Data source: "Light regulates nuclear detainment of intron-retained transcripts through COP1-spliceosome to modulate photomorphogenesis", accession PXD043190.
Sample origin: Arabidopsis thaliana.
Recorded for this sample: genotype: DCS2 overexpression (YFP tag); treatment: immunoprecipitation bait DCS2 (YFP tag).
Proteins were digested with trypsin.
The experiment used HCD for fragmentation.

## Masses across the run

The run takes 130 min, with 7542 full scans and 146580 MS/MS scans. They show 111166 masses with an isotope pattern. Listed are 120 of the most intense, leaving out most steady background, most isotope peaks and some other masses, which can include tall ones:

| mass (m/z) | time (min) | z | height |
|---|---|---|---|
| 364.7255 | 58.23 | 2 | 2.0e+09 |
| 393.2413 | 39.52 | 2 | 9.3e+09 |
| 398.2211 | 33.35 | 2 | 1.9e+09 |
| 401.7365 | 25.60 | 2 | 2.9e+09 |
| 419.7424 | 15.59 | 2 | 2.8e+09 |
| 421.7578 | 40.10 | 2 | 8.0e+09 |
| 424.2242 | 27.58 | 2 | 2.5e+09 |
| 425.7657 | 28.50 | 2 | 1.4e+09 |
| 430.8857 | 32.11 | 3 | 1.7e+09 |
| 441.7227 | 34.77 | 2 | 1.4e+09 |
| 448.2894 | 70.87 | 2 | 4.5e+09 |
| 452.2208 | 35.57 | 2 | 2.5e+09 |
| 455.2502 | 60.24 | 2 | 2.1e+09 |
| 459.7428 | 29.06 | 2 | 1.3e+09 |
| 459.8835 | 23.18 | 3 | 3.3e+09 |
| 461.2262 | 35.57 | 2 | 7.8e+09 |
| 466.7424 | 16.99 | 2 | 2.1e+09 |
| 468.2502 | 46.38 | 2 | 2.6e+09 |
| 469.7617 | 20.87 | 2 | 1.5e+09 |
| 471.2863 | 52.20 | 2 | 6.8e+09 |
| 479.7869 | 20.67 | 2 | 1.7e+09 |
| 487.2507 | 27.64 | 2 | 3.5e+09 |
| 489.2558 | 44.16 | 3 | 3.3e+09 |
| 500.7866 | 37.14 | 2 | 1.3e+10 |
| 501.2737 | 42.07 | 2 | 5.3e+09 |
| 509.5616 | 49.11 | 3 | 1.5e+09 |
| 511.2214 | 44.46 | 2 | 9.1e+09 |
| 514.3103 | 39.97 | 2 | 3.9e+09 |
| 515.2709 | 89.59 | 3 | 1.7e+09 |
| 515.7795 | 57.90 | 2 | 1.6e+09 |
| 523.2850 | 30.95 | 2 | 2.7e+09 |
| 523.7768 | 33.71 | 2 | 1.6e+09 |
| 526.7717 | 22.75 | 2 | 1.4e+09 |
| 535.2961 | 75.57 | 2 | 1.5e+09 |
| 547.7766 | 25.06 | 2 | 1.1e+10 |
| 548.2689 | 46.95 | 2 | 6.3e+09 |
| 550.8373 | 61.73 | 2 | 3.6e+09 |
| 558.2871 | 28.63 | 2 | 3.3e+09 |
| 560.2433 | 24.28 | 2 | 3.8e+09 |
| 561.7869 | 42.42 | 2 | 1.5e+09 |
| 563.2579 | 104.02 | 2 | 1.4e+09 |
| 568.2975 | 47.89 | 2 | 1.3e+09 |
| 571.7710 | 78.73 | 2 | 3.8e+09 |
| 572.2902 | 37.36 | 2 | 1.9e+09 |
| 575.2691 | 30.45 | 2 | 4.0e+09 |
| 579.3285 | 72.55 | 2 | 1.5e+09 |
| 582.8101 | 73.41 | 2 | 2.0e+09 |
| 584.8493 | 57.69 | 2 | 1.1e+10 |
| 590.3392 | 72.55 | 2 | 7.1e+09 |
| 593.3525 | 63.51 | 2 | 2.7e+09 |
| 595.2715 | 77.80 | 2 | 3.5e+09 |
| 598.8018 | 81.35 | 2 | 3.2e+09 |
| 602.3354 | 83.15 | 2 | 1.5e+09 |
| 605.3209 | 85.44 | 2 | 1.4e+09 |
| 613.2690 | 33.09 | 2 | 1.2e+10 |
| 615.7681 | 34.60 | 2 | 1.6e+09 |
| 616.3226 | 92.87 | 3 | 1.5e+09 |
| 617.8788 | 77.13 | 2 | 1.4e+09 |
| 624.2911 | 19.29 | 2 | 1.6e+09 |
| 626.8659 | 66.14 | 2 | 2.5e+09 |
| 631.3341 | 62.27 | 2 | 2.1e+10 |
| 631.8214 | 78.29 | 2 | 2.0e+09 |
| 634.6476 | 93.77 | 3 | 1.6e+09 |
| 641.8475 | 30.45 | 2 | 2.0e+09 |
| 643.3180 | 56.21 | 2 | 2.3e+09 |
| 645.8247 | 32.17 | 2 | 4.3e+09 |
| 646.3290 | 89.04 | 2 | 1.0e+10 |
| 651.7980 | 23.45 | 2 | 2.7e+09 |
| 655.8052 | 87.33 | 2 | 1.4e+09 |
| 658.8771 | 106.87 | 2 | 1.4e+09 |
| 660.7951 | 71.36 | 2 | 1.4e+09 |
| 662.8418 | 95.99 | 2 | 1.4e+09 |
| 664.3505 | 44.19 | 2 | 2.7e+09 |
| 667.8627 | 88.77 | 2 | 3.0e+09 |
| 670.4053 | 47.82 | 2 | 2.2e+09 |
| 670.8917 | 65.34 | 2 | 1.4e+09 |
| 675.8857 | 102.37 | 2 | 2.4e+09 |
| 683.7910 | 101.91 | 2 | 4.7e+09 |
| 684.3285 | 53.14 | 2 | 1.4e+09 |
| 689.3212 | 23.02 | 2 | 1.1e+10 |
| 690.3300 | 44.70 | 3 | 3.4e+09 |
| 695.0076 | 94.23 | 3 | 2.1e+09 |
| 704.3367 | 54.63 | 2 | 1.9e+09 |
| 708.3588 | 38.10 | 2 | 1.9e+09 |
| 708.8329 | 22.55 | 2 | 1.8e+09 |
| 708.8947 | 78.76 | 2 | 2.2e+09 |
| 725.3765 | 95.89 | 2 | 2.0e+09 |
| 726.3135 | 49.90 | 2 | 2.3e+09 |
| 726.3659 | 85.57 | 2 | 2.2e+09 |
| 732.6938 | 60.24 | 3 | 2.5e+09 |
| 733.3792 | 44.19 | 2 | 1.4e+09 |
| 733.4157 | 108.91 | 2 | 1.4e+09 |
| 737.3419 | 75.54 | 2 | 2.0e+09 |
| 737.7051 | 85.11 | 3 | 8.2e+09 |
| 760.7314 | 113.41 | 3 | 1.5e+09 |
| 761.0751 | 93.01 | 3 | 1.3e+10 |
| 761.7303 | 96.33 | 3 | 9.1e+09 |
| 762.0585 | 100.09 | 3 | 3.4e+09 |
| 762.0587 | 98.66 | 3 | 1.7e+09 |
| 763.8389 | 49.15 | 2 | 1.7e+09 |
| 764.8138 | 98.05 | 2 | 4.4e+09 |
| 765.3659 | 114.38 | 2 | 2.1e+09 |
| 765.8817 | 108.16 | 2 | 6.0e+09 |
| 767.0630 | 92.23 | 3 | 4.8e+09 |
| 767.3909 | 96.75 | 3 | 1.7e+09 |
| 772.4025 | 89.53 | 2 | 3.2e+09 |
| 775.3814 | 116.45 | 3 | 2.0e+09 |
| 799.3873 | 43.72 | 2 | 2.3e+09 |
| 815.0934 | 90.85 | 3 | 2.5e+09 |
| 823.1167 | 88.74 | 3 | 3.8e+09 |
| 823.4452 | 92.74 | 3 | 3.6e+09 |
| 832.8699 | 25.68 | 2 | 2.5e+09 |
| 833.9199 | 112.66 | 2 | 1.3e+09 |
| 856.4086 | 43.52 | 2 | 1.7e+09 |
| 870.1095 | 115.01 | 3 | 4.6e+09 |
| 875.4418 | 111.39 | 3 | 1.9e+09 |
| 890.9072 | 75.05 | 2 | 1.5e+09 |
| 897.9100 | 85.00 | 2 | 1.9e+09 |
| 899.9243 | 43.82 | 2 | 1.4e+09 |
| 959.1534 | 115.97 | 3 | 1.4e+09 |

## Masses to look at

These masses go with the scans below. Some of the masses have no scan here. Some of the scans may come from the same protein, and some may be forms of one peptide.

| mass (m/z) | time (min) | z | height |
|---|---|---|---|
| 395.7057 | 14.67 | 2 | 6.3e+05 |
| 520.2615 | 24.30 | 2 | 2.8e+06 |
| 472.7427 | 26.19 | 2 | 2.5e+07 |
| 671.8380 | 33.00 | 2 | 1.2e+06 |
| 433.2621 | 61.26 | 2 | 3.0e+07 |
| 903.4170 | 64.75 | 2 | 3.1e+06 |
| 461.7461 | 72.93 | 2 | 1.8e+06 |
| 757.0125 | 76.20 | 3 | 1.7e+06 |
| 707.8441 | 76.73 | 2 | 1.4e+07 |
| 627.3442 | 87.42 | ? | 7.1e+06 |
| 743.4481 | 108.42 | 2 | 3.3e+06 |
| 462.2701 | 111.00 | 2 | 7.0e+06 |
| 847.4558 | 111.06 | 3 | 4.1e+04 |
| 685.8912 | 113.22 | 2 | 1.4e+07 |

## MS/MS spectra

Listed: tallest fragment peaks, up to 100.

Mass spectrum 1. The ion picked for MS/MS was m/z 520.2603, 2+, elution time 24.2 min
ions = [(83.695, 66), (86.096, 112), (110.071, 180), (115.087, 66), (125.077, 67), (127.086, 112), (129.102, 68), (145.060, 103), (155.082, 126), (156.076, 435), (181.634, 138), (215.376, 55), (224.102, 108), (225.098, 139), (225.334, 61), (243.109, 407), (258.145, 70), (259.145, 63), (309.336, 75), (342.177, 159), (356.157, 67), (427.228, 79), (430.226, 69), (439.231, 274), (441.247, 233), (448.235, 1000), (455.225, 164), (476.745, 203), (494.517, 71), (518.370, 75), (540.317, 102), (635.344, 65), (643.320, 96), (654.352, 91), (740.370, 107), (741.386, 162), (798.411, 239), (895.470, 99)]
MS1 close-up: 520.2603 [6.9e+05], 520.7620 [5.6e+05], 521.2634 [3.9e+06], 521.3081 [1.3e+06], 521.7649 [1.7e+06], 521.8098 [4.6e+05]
Marked peaks: y1 at 156.076, y2 at 243.109, y3 at 342.177, y4 at 441.247, y5 at 540.317, y6 at 654.352, y7 at 741.386, y8 at 798.411, y9 at 895.470, y9 2+ at 448.235, y10 2+ at 476.745, b2 at 145.060, y2-H2O at 225.098, y9-H2O 2+ at 439.231, b3-H2O at 224.102, GP-CO internal at 127.086, GP internal at 155.082, PGSN internal at 356.157, PGSNV internal at 455.225, immonium H at 110.071
Proposed sequence: SGPGSNVVVSH
Assignment confidence: 0.99

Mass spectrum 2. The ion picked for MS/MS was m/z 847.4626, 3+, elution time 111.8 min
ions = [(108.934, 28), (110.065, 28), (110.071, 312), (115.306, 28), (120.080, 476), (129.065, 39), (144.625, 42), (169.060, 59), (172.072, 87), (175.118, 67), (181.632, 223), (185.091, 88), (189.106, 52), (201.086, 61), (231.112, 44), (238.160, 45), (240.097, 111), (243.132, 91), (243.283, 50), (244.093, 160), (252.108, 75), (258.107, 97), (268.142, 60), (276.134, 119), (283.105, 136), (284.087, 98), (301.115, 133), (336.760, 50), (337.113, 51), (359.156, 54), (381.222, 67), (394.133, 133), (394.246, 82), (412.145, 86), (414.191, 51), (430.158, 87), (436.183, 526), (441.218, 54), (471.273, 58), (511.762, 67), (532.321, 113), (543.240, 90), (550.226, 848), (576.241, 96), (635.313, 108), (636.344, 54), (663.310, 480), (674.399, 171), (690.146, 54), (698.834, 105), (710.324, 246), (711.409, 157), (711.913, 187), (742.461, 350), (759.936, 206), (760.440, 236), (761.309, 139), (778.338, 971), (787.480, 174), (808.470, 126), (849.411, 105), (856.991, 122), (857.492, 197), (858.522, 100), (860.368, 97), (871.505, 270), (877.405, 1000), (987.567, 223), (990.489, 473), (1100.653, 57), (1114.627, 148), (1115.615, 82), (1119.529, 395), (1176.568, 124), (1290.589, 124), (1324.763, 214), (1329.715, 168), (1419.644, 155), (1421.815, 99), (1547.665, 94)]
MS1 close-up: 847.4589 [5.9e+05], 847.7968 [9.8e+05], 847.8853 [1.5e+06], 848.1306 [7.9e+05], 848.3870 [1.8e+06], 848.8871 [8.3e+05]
Marked peaks: y1 at 175.118, y4 at 532.321, y6 at 742.461, y7 at 871.505, y10 at 1114.627, y12 at 1324.763, y13 at 1421.815, y13 2+ at 711.409, y14 2+ at 759.936, y15 2+ at 808.470, y16 2+ at 856.991, b4 at 359.156, immonium F at 120.080, y13 2+ 13C at 711.913, y14 2+ 13C at 760.440, y16 2+ 13C at 857.492
Proposed sequence: SSPSPVTATPPPPPLGSVEPLPLFR
Assignment confidence: 0.90

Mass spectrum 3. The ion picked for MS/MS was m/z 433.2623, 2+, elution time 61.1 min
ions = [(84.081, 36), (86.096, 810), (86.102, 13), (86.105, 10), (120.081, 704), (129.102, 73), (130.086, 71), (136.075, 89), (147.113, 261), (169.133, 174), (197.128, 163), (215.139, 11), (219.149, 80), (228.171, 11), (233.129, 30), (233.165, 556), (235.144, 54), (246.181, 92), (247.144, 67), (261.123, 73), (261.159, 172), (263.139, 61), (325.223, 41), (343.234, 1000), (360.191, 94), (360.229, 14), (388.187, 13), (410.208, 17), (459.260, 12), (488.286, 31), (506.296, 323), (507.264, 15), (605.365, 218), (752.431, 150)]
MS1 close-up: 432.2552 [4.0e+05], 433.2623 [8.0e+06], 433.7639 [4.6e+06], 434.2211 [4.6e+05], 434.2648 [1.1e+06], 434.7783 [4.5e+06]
Marked peaks: y1 at 147.113, y2 at 246.181, y3 at 343.234, y4 at 506.296, y5 at 605.365, y6 at 752.431, b2 at 261.159, b3 at 360.229, y1-H2O at 129.102, y1-NH3 at 130.086, y2-H2O at 228.171, y3-H2O at 325.223, y4-H2O at 488.286, a2 at 233.165, PV-CO internal at 169.133, PV internal at 197.128, FV-CO internal at 219.149, YP-CO internal at 233.129, VY-CO internal at 235.144, FV internal at 247.144, YP internal at 261.123, VY internal at 263.139, VYP internal at 360.191, FVY internal at 410.208, VYPV internal at 459.260, immonium K-NH3 at 84.081, immonium L/I at 86.096, immonium F at 120.081, immonium Y at 136.075
Proposed sequence: LFVYPVK
Assignment confidence: 0.99

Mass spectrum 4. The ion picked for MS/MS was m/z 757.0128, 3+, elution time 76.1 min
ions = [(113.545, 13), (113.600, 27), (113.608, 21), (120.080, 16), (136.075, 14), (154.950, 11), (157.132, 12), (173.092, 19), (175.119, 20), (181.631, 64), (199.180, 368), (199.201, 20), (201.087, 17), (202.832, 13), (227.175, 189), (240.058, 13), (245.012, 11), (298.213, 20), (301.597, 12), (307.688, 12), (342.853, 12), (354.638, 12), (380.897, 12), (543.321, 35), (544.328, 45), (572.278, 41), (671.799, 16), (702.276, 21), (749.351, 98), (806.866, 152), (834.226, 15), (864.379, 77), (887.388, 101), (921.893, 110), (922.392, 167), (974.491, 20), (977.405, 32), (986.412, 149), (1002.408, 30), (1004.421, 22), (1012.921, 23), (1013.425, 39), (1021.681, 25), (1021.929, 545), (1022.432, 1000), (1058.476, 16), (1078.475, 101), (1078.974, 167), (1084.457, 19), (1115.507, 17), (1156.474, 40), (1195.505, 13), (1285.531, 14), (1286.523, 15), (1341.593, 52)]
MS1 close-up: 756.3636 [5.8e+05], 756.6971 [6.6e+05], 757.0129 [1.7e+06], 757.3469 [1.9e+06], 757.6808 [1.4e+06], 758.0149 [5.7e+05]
Marked peaks: y1 at 175.119, y4 at 572.278, y7 at 887.388, y8 at 1002.408, y9 at 1115.507, y11 at 1341.593, y12 2+ at 749.351, y13 2+ at 806.866, y14 2+ at 864.379, y15 2+ at 921.893, y16 2+ at 986.412, y17 2+ at 1021.929, y18 2+ at 1078.475, b2 at 227.175, b3 at 298.213, y16-H2O 2+ at 977.405, y17-H2O 2+ at 1012.921, y17-NH3 2+ at 1013.425, a2 at 199.180, AE-CO internal at 173.092, AE internal at 201.087, immonium F at 120.080, immonium Y at 136.075, y15 2+ 13C at 922.392, y17 2+ 13C at 1022.432, y18 2+ 13C at 1078.974
Proposed sequence: LLAEDDDRPELDEGEFYSR
Assignment confidence: 0.99

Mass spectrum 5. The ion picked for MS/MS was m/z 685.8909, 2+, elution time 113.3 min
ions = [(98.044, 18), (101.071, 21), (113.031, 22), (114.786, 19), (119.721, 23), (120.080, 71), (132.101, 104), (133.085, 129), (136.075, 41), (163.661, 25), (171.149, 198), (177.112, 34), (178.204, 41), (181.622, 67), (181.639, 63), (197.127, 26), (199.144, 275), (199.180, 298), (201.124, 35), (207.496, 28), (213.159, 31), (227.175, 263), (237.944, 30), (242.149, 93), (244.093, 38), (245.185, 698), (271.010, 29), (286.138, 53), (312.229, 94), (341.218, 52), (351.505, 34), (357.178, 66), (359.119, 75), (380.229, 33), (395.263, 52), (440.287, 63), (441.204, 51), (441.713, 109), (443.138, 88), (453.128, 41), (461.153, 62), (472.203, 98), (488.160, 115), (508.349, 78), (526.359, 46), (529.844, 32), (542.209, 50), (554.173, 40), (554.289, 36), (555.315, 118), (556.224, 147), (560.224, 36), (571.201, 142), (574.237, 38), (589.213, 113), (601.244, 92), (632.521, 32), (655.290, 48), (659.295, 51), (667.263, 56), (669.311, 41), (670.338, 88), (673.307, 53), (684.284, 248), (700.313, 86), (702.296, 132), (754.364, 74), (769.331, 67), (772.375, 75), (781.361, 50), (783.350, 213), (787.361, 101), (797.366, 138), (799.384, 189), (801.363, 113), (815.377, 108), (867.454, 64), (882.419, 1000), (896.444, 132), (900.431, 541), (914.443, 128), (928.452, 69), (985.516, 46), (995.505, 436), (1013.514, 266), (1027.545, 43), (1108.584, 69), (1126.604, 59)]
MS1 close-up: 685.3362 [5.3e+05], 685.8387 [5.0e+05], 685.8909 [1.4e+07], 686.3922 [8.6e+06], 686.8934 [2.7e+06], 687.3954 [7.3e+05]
Marked peaks: y1 at 132.101, y2 at 245.185, b2 at 199.144, b3 at 312.229, b4 at 440.287, b5 at 555.315, b6 at 670.338, b7 at 799.384, b8 at 900.431, b9 at 1013.514, b10 at 1126.604, y2-H2O at 227.175, b7-H2O at 781.361, b8-H2O at 882.419, b9-H2O at 995.505, b10-H2O at 1108.584, a2 at 171.149, a9 at 985.516, VI internal at 213.159, IQ internal at 242.149, QD internal at 244.093, VIQ internal at 341.218, IQD internal at 357.178, QDD internal at 359.119, DDET internal at 461.153, IQDD internal at 472.203, QDDE internal at 488.160, immonium Q at 101.071
Proposed sequence: VVIQDDETILLL
Assignment confidence: 0.99

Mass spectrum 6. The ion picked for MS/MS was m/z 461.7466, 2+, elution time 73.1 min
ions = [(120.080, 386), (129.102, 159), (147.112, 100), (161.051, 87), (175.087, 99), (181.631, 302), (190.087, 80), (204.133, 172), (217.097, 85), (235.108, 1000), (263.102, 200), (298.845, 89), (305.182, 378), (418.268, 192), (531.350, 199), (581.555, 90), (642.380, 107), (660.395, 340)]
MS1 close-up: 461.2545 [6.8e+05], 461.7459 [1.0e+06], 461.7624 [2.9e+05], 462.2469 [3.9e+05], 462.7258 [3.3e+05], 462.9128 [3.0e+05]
Marked peaks: y1 at 147.112, y2 at 204.133, y3 at 305.182, y4 at 418.268, y5 at 531.350, y6 at 660.395, b2 at 263.102, y1-H2O at 129.102, y6-H2O at 642.380, a2 at 235.108, immonium F at 120.080
Proposed sequence: DFELLTGK
Assignment confidence: 0.99

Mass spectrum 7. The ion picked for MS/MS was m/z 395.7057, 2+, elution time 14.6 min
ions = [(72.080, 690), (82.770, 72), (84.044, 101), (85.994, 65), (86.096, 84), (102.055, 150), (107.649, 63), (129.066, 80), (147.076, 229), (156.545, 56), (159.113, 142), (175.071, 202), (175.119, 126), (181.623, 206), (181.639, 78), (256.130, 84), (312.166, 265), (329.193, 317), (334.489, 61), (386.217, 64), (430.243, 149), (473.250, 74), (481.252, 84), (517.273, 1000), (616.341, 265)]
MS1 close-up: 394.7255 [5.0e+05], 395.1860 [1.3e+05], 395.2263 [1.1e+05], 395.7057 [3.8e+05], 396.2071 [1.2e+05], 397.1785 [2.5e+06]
Marked peaks: y1 at 175.119, y3 at 329.193, y4 at 430.243, y5 at 517.273, y6 at 616.341, b2 at 175.071, y3-NH3 at 312.166, b3-H2O at 256.130, a2 at 147.076, immonium V at 72.080
Proposed sequence: SSVSTPGR
Assignment confidence: 0.99

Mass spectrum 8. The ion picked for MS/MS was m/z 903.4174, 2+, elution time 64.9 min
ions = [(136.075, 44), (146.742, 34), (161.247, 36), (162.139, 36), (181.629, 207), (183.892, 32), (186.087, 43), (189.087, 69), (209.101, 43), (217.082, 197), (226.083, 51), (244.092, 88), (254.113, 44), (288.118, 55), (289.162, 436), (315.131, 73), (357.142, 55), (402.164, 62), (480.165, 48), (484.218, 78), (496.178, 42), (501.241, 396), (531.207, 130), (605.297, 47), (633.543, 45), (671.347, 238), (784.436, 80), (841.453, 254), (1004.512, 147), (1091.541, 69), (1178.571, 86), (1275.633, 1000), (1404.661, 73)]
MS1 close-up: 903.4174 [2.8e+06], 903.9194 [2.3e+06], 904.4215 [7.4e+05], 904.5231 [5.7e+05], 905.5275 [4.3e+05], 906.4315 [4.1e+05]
Marked peaks: y2 at 289.162, y4 at 501.241, y6 at 671.347, y7 at 784.436, y8 at 841.453, y9 at 1004.512, y10 at 1091.541, y11 at 1178.571, y12 at 1275.633, y13 at 1404.661, b2 at 217.082, b3 at 288.118, b4 at 402.164, b5 at 531.207, y4-NH3 at 484.218, a2 at 189.087, AN internal at 186.087, NE-H2O internal at 226.083, NE internal at 244.092, EAN internal at 315.131, PSSYGI internal at 605.297, immonium Y at 136.075
Proposed sequence: SEANEPSSYGIGLPDNR
Assignment confidence: 0.99

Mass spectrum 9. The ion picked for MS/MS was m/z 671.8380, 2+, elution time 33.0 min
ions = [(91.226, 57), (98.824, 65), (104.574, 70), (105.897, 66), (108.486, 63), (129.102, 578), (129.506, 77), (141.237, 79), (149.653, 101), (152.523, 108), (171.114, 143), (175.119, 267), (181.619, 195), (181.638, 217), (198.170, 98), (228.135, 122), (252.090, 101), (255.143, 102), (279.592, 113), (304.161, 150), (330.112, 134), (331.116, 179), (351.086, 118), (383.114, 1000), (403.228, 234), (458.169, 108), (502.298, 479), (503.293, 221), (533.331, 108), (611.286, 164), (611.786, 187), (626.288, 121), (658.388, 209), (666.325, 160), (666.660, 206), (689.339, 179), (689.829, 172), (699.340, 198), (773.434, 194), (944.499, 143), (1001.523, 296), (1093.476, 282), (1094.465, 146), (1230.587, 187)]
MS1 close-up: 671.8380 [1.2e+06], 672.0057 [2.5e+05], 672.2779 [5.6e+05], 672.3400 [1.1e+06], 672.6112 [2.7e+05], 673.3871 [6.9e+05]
Marked peaks: y1 at 175.119, y2 at 304.161, y3 at 403.228, y4 at 502.298, y6 at 658.388, b2 at 171.114, b3 at 228.135
Proposed sequence: LGGDGGNNGVVVER
Assignment confidence: 0.99

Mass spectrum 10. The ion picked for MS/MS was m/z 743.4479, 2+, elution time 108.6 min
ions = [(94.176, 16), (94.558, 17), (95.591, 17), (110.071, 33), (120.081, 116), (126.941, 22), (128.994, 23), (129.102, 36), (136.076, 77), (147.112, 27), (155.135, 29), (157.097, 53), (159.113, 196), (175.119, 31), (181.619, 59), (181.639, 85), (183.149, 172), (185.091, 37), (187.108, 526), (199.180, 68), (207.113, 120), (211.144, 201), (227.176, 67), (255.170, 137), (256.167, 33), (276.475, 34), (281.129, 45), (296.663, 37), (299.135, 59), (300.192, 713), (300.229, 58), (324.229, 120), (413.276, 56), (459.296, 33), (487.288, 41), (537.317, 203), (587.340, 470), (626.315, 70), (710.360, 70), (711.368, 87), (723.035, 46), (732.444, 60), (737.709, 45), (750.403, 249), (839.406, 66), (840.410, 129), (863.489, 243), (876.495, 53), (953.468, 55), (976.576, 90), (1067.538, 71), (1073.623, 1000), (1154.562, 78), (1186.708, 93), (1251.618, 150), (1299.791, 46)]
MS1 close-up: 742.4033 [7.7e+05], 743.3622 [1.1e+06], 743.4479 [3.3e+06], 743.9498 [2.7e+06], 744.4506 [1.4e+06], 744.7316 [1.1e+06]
Marked peaks: y1 at 147.112, y5 at 587.340, y6 at 750.403, y7 at 863.489, y8 at 976.576, y9 at 1073.623, y9 2+ at 537.317, y10 at 1186.708, y11 at 1299.791, b2 at 187.108, b3 at 300.192, b4 at 413.276, y1-H2O at 129.102, a2 at 159.113, LP-CO internal at 183.149, IL-CO internal at 199.180, LP internal at 211.144, IL internal at 227.176, ILP internal at 324.229, PIIY internal at 487.288, immonium Y at 136.076
Proposed sequence: SVILPIIYPTLEK
Assignment confidence: 0.99

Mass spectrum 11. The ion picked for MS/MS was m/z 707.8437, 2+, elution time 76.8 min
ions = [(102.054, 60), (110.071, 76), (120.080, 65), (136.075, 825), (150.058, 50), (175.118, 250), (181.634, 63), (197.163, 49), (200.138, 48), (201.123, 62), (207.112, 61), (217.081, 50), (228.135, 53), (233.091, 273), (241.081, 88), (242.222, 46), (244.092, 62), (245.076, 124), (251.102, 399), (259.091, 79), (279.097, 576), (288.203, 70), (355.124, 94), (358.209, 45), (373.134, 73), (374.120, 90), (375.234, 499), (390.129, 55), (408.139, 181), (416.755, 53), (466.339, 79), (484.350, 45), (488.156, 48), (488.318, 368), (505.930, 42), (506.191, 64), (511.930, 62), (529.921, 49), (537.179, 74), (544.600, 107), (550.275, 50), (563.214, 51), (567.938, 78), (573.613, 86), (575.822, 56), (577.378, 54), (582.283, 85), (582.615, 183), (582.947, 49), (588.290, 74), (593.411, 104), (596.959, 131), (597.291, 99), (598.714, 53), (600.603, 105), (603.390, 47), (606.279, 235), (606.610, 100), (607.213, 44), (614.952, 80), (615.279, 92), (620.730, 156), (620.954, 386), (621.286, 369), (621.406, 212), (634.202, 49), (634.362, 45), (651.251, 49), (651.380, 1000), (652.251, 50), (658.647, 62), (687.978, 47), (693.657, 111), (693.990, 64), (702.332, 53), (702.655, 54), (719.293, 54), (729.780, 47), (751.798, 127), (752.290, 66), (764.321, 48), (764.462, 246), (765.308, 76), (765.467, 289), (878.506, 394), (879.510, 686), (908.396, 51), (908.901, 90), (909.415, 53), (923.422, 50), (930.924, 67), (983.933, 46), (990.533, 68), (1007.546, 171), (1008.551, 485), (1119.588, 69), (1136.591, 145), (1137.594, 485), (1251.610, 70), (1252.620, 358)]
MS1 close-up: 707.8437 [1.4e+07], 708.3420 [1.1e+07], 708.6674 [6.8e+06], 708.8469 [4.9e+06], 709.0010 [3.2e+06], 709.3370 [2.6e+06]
Marked peaks: y1 at 175.118, y2 at 288.203, y3 at 375.234, y4 at 488.318, y5 at 651.380, y6 at 764.462, y7 at 878.506, y8 at 1007.546, y9 at 1136.591, y10 at 1251.610, b2 at 279.097, b3 at 408.139, b4 at 537.179, y3-NH3 at 358.209, b3-H2O at 390.129, b5-NH3 at 634.202, a2 at 251.102, EEN-H2O internal at 355.124, EEN internal at 373.134, DEE internal at 374.120, immonium E at 102.054, immonium Y at 136.075
Proposed sequence: YDEENIYISIR
Assignment confidence: 0.99

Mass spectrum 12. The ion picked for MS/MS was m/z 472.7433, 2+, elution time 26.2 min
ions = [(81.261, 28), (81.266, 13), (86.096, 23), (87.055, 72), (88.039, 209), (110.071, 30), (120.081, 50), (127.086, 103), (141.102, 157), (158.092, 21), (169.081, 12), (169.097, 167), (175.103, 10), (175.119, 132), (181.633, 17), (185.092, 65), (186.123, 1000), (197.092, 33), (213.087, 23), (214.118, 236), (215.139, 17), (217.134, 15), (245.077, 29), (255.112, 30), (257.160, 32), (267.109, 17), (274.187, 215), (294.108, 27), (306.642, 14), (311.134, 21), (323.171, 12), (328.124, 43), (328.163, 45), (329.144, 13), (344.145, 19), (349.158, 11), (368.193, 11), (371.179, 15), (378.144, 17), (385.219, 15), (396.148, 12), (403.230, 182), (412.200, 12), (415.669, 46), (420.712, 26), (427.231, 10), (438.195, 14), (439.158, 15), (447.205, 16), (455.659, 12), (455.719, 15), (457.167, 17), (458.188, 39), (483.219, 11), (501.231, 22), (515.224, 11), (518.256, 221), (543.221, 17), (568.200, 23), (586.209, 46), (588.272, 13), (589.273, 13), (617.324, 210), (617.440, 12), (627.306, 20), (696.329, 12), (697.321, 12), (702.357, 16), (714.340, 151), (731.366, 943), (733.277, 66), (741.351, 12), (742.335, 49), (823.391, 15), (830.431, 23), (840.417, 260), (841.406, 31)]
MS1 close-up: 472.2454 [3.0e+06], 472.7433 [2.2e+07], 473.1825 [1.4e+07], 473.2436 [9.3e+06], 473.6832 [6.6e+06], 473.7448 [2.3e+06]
Marked peaks: y1 at 175.119, y2 at 274.187, y3 at 403.230, y4 at 518.256, y5 at 617.324, y6 at 731.366, y7 at 830.431, b2 at 214.118, b3 at 328.163, b4 at 427.231, y1-NH3 at 158.092, y2-NH3 at 257.160, y3-H2O at 385.219, y4-NH3 at 501.231, y6-NH3 at 714.340, b2-NH3 at 197.092, b3-NH3 at 311.134, a1 at 87.055, a2 at 186.123, DE internal at 245.077, NVD internal at 329.144, VDE internal at 344.145, NVDE internal at 458.188, immonium D at 88.039
Proposed sequence: NVNVDEVR
Assignment confidence: 0.99

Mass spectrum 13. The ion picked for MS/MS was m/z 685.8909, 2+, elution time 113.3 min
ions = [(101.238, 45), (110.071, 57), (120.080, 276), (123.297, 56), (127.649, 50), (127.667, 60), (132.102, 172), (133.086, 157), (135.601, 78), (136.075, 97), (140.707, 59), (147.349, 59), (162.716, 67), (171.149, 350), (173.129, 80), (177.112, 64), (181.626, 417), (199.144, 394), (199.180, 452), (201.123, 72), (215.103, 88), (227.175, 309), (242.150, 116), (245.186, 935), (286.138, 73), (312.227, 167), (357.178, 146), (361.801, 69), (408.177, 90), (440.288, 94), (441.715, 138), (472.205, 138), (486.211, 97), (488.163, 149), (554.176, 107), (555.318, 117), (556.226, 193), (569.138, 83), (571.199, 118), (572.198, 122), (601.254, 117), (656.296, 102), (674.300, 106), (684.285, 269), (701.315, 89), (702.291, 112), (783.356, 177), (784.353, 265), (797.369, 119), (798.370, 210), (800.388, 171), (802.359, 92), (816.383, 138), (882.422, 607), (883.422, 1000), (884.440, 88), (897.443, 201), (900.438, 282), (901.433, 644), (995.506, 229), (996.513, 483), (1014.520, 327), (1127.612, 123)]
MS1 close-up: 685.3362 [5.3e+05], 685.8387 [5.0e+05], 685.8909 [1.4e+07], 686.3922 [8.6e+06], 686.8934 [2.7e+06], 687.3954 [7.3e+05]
Same precursor as scan 5 and at about the same time. The peaks in common include that scan's b2, b3, b4, b5, b8, y1 and y2.
Marked peaks: y1 at 132.102, y2 at 245.186, b2 at 199.144, b3 at 312.227, b4 at 440.288, b5 at 555.318, b8 at 900.438, y2-H2O at 227.175, b8-H2O at 882.422, b9-H2O at 995.506, a2 at 171.149, IQD internal at 357.178, IQDD internal at 472.205, QDDE internal at 488.163
Proposed sequence: VVIQDDETILLL
Assignment confidence: 0.99

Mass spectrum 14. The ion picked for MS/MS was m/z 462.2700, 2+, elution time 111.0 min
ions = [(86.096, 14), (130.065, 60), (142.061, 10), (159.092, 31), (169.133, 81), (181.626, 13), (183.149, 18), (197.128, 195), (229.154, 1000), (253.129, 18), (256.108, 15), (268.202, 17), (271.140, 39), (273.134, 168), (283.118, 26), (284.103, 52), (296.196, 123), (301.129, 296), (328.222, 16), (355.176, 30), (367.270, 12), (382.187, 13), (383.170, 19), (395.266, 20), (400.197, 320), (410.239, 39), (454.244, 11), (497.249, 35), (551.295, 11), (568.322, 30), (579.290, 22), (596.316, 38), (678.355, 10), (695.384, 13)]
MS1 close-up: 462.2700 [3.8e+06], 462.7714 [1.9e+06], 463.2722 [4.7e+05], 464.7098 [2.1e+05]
Marked peaks: y2 at 229.154, y3 at 328.222, b2 at 301.129, b3 at 400.197, b4 at 497.249, b5 at 596.316, b6 at 695.384, b2-H2O at 283.118, b2-NH3 at 284.103, b3-H2O at 382.187, b3-NH3 at 383.170, b5-NH3 at 579.290, b6-NH3 at 678.355, a2 at 273.134, a5 at 568.322, VP-CO internal at 169.133, VP internal at 197.128, VPV internal at 296.196, VPVV internal at 395.266, immonium L/I at 86.096, immonium W at 159.092
Proposed sequence: NWVPVVPL
Assignment confidence: 0.98

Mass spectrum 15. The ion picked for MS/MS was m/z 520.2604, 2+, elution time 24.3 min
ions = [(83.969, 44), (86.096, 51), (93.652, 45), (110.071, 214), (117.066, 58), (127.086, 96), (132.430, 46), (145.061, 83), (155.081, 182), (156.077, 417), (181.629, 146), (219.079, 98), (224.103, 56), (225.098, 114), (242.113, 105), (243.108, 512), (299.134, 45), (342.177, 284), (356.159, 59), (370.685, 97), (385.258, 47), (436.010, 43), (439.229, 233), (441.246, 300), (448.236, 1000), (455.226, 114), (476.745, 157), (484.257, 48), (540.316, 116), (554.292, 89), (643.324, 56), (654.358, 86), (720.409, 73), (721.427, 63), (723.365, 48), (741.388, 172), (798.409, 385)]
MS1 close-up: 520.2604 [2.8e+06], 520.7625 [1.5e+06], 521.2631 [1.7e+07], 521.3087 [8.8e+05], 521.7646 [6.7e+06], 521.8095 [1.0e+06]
The same precursor as scan 1 and at about the same time. Recurring here: that scan's y3, y4, y5, y6, y7, y8, y9 2+ and y10 2+.
Marked peaks: y1 at 156.077, y2 at 243.108, y3 at 342.177, y4 at 441.246, y5 at 540.316, y6 at 654.358, y7 at 741.388, y8 at 798.409, y9 2+ at 448.236, y10 2+ at 476.745, b2 at 145.061, b3 at 242.113, b4 at 299.134, y2-H2O at 225.098, y9-H2O 2+ at 439.229, b3-H2O at 224.103, a2 at 117.066, GP-CO internal at 127.086, GP internal at 155.081, PGSN internal at 356.159, PGSNV internal at 455.226, PGSNVV internal at 554.292, immonium H at 110.071
Proposed sequence: SGPGSNVVVSH
Assignment confidence: 0.99

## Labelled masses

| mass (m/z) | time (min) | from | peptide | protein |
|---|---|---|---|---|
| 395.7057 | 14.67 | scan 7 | SSVSTPGR | hypothetical protein (A0A654EN28) |
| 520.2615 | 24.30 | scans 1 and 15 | SGPGSNVVVSH | B'BETA |
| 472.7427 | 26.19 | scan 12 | NVNVDEVR | hypothetical protein (A0A654EN28) |
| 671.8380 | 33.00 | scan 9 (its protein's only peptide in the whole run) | LGGDGGNNGVVVER | B3GALT12 (rests on one peptide) |
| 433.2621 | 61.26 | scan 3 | LFVYPVK | hypothetical protein (A0A654EN28) |
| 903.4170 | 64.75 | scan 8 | SEANEPSSYGIGLPDNR | B'BETA |
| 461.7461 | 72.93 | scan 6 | DFELLTGK | hypothetical protein (A0A654EN28) |
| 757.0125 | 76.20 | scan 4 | LLAEDDDRPELDEGEFYSR | 16S rRNA processing protein RimM family (A0A5S9YCN4) |
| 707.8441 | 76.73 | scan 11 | YDEENIYISIR | hypothetical protein (A0A654EN28) |
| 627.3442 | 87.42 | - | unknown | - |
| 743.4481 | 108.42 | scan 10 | SVILPIIYPTLEK | B'BETA |
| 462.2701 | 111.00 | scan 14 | NWVPVVPL | hypothetical protein (A0A654EN28) |
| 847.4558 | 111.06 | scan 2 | SSPSPVTATPPPPPLGSVEPLPLFR | B'BETA |
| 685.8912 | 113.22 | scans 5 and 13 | VVIQDDETILLL | hypothetical protein (A0A654EN28) |

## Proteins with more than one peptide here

- Scans 1, 2, 8, 10 and 15: 4 peptides of Serine/threonine protein phosphatase 2A 57 kDa regulatory subunit B' beta isoform (B'BETA, O04376). These scans cover residues 16-43, 52-76 and 410-422 of its 499 residues.
- Scans 3, 5, 6, 7, 11, 12, 13 and 14: 7 peptides of hypothetical protein (AN1_LOCUS6189, A0A654EN28). These scans cover residues 72-87, 97-108, 178-195, 220-227 and 260-267 of its 287 residues.